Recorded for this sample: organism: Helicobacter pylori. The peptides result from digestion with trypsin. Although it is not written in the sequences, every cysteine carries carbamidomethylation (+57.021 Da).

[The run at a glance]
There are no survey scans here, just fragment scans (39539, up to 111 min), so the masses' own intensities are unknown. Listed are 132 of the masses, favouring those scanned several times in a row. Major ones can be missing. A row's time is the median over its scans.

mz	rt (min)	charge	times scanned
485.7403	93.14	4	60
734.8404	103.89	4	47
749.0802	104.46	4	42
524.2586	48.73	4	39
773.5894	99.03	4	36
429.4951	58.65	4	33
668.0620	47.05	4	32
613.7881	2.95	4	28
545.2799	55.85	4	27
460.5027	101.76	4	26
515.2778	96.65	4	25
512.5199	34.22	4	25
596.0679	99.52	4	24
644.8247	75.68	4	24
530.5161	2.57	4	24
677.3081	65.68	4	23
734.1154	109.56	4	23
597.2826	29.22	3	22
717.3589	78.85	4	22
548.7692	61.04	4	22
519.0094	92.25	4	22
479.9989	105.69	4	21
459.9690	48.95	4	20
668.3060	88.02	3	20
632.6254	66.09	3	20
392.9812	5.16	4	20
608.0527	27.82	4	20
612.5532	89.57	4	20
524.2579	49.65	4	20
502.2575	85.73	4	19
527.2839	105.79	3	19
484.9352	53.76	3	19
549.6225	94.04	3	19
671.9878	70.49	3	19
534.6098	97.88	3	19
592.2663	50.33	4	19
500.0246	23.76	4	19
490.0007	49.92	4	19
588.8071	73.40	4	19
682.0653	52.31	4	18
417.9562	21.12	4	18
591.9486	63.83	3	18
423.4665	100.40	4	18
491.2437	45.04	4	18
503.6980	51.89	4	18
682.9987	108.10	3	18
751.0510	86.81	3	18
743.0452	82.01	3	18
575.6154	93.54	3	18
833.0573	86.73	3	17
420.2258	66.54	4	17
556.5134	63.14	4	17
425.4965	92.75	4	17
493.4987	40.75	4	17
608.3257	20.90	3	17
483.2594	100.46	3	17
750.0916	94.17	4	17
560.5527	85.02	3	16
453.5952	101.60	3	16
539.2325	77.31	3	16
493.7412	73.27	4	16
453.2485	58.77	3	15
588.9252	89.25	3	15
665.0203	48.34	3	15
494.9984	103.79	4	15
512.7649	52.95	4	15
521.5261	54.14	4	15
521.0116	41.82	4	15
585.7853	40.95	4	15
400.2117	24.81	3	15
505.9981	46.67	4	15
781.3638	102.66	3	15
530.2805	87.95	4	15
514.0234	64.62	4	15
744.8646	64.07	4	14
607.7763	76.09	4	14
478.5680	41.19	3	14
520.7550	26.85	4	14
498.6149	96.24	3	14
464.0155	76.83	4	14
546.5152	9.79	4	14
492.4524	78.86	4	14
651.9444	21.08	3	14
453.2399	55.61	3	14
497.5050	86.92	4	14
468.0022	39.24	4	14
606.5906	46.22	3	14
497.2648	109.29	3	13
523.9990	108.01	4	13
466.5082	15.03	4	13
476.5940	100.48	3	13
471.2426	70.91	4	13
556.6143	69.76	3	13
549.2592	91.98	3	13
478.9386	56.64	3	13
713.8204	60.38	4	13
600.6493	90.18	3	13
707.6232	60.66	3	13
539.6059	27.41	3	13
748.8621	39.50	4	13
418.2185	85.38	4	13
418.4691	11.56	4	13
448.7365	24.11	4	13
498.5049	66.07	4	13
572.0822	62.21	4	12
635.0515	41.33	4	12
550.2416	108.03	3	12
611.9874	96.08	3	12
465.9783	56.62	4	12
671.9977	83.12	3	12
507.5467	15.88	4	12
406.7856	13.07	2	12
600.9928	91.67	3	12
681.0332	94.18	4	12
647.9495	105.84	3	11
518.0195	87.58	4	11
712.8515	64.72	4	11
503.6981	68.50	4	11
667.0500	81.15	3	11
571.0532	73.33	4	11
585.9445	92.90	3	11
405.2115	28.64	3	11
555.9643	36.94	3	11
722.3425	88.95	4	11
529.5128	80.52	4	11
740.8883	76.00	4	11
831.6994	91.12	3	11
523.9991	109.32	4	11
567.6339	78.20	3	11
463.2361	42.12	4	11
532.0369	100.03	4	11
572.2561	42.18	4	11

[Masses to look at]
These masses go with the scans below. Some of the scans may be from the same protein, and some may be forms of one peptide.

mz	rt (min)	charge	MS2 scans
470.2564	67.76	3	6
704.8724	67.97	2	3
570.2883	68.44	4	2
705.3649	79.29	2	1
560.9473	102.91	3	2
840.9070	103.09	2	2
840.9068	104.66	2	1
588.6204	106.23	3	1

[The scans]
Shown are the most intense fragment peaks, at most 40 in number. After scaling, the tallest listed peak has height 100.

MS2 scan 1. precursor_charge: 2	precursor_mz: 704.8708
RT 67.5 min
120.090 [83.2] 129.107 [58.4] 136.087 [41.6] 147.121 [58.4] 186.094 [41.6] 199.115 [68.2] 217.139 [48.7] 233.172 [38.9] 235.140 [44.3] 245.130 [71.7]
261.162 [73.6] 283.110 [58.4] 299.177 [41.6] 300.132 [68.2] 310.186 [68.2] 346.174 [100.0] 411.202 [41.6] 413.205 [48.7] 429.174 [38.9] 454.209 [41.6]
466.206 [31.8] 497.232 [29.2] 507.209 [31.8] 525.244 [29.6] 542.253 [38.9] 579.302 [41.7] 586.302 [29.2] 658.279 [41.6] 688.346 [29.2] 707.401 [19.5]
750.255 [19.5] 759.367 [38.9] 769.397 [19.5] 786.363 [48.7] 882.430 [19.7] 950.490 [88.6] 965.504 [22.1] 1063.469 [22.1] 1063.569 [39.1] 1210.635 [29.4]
What each peak is: 707.401 y6 | 950.490 y8 | 1063.569 y9 | 1210.635 y10 | 346.174 b3 | 759.367 b7 | 300.132 internal NGQ | 429.174 internal ENGQ
Suggested sequence: TPFLENGQLVYK (firm)

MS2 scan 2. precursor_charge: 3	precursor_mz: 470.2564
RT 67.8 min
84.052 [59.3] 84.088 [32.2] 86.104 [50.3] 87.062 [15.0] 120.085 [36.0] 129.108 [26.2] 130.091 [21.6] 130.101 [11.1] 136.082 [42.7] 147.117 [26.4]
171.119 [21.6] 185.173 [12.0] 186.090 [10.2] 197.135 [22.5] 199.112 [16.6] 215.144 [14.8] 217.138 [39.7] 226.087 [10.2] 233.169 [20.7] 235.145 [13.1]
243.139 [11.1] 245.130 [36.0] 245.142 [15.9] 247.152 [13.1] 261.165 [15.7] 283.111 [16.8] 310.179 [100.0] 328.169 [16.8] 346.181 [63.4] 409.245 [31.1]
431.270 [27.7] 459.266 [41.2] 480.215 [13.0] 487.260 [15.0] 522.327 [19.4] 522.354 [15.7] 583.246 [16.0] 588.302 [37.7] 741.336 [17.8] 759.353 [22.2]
What each peak is: 147.117 y1 | 310.179 y2 | 409.245 y3 | 522.327 y4 | 199.112 b2 | 346.181 b3 | 459.266 b4 | 588.302 b5 | 759.353 b7 | 130.091 y1-NH3 | 328.169 b3-H2O | 741.336 b7-H2O | 171.119 a2 | 431.270 a4 | 186.090 internal GQ | 215.144 internal LE-CO | 217.138 internal PF-CO | 233.169 internal FL-CO | 243.139 internal LE | 245.130 internal PF | 261.165 internal FL | 487.260 internal PFLE
Suggested sequence: TPFLENGQLVYK (firm)

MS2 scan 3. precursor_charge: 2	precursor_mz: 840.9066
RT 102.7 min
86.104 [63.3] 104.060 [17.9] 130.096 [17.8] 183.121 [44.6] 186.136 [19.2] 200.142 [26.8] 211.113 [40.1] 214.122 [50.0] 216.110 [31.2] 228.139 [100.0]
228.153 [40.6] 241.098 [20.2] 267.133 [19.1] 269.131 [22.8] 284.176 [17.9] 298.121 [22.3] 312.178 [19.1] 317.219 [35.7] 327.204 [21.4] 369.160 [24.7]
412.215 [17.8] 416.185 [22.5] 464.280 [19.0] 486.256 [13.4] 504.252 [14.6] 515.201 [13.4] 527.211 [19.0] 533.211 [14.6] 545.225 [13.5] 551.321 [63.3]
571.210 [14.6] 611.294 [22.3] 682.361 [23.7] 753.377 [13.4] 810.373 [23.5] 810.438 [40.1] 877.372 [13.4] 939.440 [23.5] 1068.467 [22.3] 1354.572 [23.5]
What each peak is: 317.219 y3 | 464.280 y4 | 551.321 y5 | 682.361 y6 | 753.377 y7 | 810.438 y8 | 939.440 y9 | 1068.467 y10 | 228.139 b2 | 327.204 b3 | 211.113 b2-NH3 | 200.142 a2 | 416.185 internal NTAE
Suggested sequence: LNVNTAEEGAMSFGIK (firm)

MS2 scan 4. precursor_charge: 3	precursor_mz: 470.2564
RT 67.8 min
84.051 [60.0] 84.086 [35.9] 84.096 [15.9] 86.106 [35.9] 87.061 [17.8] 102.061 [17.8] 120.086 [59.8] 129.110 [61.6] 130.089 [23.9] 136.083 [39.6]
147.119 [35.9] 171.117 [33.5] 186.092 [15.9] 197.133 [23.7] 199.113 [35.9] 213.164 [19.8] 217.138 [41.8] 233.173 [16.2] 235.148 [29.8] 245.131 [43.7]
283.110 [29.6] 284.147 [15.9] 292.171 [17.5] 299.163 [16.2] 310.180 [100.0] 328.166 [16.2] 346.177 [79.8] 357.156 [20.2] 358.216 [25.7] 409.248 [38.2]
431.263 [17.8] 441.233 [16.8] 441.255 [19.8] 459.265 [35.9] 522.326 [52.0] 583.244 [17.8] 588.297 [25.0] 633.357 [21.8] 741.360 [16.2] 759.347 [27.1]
Same precursor as scan 2 and at about the same time. The peaks in common include that scan's b3, b4, b5, b7, y1, y2, y3 and y4.
What each peak is: 147.119 y1 | 310.180 y2 | 409.248 y3 | 522.326 y4 | 199.113 b2 | 346.177 b3 | 459.265 b4 | 588.297 b5 | 759.347 b7 | 130.089 y1-NH3 | 292.171 y2-H2O | 633.357 y5-NH3 | 328.166 b3-H2O | 441.255 b4-H2O | 741.360 b7-H2O | 171.117 a2 | 431.263 a4 | 186.092 internal GQ | 213.164 internal LV | 217.138 internal PF-CO | 245.131 internal PF | 358.216 internal PFL
Suggested sequence: TPFLENGQLVYK (firm)

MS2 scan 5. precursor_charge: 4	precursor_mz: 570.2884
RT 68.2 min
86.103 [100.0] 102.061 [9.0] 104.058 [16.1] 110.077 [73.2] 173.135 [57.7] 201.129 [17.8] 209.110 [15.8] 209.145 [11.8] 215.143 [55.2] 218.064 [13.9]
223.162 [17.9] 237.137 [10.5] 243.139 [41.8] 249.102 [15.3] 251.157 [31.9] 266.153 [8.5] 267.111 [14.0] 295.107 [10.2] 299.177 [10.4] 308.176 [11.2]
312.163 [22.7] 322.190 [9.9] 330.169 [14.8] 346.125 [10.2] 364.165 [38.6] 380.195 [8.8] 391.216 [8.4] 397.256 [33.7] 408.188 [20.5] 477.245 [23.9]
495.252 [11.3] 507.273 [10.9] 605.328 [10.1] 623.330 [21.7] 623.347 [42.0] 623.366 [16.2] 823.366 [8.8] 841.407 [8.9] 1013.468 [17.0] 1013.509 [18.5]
What each peak is: 397.256 y3 | 623.347 y5 | 841.407 y7 | 1013.509 y9 | 507.273 y9 2+ | 243.139 b2 | 330.169 b3 | 605.328 y5-H2O | 312.163 b3-H2O | 215.143 a2 | 299.177 internal ANI | 308.176 internal AHV | 322.190 internal IAH | 346.125 internal CAN | 364.165 internal PEH | 380.195 internal EHL | 477.245 internal PEHL
Suggested sequence: IESLGCANIAHVTASMPEHLK (good)

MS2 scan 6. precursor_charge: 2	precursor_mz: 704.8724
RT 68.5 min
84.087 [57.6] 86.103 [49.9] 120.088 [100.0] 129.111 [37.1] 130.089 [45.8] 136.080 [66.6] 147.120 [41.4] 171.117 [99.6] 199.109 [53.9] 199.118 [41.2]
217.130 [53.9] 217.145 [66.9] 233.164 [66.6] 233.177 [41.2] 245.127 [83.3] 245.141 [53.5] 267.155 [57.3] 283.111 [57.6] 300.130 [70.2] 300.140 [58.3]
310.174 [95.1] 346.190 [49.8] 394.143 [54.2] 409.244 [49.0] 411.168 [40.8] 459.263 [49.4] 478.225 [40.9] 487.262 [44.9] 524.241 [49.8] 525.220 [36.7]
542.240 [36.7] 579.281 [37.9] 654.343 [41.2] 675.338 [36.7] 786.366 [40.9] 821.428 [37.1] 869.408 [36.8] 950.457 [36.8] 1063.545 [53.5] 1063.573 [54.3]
The same neutral mass as scan 2, at another charge. Recurring here: that scan's b2, b4, y2 and y3.
What each peak is: 310.174 y2 | 409.244 y3 | 821.428 y7 | 950.457 y8 | 1063.573 y9 | 654.343 y11 2+ | 199.109 b2 | 459.263 b4 | 130.089 y1-NH3 | 869.408 b8-H2O | 171.117 a2 | 300.130 internal NGQ
Suggested sequence: TPFLENGQLVYK (firm)

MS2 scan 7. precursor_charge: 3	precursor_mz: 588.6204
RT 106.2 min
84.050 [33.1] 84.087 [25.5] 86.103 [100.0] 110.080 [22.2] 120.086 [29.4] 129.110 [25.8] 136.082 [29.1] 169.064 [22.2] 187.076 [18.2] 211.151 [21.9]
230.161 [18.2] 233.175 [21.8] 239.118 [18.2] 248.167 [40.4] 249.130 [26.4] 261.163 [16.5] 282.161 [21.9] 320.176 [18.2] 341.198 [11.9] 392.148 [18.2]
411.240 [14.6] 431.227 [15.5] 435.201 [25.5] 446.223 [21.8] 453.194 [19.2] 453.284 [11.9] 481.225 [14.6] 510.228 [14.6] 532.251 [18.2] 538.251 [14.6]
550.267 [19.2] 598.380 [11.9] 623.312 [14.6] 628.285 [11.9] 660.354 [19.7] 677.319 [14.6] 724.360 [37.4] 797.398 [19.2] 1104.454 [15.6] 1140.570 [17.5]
What each peak is: 248.167 y2 | 510.228 y4 | 623.312 y5 | 724.360 y6 | 431.227 y7 2+ | 538.251 y9 2+ | 187.076 b2 | 230.161 y2-H2O | 446.223 y4-CH4SO | 660.354 y6-CH4SO | 1140.570 y10-CH4SO | 169.064 b2-H2O
Suggested sequence: EGLLFEDVHTIM[Oxidation]DTK (firm)

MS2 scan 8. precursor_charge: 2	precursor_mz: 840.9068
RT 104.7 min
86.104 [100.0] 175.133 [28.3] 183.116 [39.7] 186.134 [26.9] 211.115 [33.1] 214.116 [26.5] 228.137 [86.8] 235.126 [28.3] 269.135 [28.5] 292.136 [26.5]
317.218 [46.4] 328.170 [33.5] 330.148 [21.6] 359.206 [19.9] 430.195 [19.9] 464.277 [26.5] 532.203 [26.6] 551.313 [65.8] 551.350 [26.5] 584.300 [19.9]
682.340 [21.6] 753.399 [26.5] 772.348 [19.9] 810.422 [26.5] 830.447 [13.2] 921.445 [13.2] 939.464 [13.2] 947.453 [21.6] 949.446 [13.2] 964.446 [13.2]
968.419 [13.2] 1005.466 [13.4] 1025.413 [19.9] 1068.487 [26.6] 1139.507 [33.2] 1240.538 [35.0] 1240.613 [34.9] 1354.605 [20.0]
The same precursor as scan 3, but 2 min later. Shared peaks include that scan's b2, y3, y4, y5, y8 and y10.
What each peak is: 317.218 y3 | 464.277 y4 | 551.313 y5 | 682.340 y6 | 753.399 y7 | 810.422 y8 | 939.464 y9 | 1068.487 y10 | 1139.507 y11 | 1240.613 y12 | 1354.605 y13 | 228.137 b2 | 921.445 y9-H2O | 211.115 b2-NH3 | 214.116 internal NV
Suggested sequence: LNVNTAEEGAMSFGIK (firm)

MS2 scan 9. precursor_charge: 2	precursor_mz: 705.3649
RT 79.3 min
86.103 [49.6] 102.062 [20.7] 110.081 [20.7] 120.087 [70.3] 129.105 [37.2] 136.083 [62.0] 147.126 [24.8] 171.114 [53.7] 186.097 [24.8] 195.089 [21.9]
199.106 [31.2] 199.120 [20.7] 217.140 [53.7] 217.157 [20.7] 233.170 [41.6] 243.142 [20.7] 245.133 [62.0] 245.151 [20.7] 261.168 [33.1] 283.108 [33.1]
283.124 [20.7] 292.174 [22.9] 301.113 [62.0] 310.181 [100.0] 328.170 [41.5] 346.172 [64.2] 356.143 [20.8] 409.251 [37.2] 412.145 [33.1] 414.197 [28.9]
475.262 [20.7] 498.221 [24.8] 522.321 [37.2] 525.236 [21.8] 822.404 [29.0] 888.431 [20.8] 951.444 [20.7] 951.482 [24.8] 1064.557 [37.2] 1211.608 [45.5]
Relative to scan 2, this peptide measures about 0.97 Da heavier. Shared peaks include that scan's b2, b3, y2, y3 and y4.
What each peak is: 310.181 y2 | 409.251 y3 | 522.321 y4 | 822.404 y7 | 951.482 y8 | 1064.557 y9 | 1211.608 y10 | 199.106 b2 | 346.172 b3 | 888.431 b8 | 328.170 b3-H2O | 171.114 a2 | 301.113 internal N[Deamidated]GQ | 414.197 internal N[Deamidated]GQL
Suggested sequence: TPFLEN[Deamidated]GQLVYK (good); or TPFLENGQ[Deamidated]LVYK (speculative)
The fragments leave the site open.

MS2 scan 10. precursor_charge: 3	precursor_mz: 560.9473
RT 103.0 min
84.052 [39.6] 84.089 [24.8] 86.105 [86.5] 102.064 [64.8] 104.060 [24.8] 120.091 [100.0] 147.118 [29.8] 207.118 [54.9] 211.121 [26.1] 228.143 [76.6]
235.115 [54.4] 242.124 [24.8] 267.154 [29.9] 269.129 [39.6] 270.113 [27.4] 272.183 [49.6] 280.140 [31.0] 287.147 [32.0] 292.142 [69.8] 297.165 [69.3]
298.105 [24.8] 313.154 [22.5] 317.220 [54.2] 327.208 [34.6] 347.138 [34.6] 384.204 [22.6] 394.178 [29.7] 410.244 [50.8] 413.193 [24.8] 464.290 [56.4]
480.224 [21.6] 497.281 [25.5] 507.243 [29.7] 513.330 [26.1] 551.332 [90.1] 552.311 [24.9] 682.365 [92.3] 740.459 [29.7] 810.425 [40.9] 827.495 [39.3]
The same neutral mass as scan 8, at another charge, but 2 min earlier. The peaks in common include that scan's b2, y3 and y8.
What each peak is: 147.118 y1 | 317.220 y3 | 464.290 y4 | 551.332 y5 | 682.365 y6 | 810.425 y8 | 228.143 b2 | 327.208 b3 | 267.154 y5-H2O 2+ | 347.138 internal GAMS
Suggested sequence: LNVNTAEEGAMSFGIK (firm)

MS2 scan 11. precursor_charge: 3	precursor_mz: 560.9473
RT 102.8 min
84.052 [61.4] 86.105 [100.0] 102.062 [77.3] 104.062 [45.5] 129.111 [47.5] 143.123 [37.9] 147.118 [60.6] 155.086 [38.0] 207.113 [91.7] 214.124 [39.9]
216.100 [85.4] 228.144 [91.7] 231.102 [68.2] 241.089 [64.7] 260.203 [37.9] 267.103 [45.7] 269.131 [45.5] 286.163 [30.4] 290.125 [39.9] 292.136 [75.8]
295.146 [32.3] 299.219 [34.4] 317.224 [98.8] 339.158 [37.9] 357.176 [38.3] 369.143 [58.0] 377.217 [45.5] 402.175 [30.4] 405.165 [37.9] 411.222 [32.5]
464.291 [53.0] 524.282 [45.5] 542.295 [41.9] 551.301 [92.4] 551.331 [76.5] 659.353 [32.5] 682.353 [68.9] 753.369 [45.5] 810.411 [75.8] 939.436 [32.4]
Same precursor as scan 10 and at about the same time. Shared peaks include scan 10's b2, y1, y3, y4, y5, y6 and y8.
What each peak is: 147.118 y1 | 260.203 y2 | 317.224 y3 | 464.291 y4 | 551.331 y5 | 682.353 y6 | 753.369 y7 | 377.217 y7 2+ | 810.411 y8 | 939.436 y9 | 228.144 b2 | 542.295 b5 | 524.282 b5-H2O | 299.219 a3 | 292.136 internal SFG
Suggested sequence: LNVNTAEEGAMSFGIK (firm)

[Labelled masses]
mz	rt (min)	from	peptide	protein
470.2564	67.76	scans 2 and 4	TPFLENGQLVYK	a variant or close relative of edd
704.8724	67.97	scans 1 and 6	TPFLENGQLVYK	a variant or close relative of edd
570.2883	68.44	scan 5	IESLGCANIAHVTASMPEHLK	edd
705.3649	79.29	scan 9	TPFLEN[Deamidated]GQLVYK (site uncertain)	a variant or close relative of edd
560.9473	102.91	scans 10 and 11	LNVNTAEEGAMSFGIK	a variant or close relative of edd
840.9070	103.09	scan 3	LNVNTAEEGAMSFGIK	a variant or close relative of edd
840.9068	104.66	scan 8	LNVNTAEEGAMSFGIK	a variant or close relative of edd
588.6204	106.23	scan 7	EGLLFEDVHTIM[Oxidation]DTK	a variant or close relative of edd

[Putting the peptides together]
- Scans 1, 2, 3, 4, 5, 6, 7, 8, 9, 10 and 11: 4 peptides of Phosphogluconate dehydratase (edd, P56111) or of its close relatives.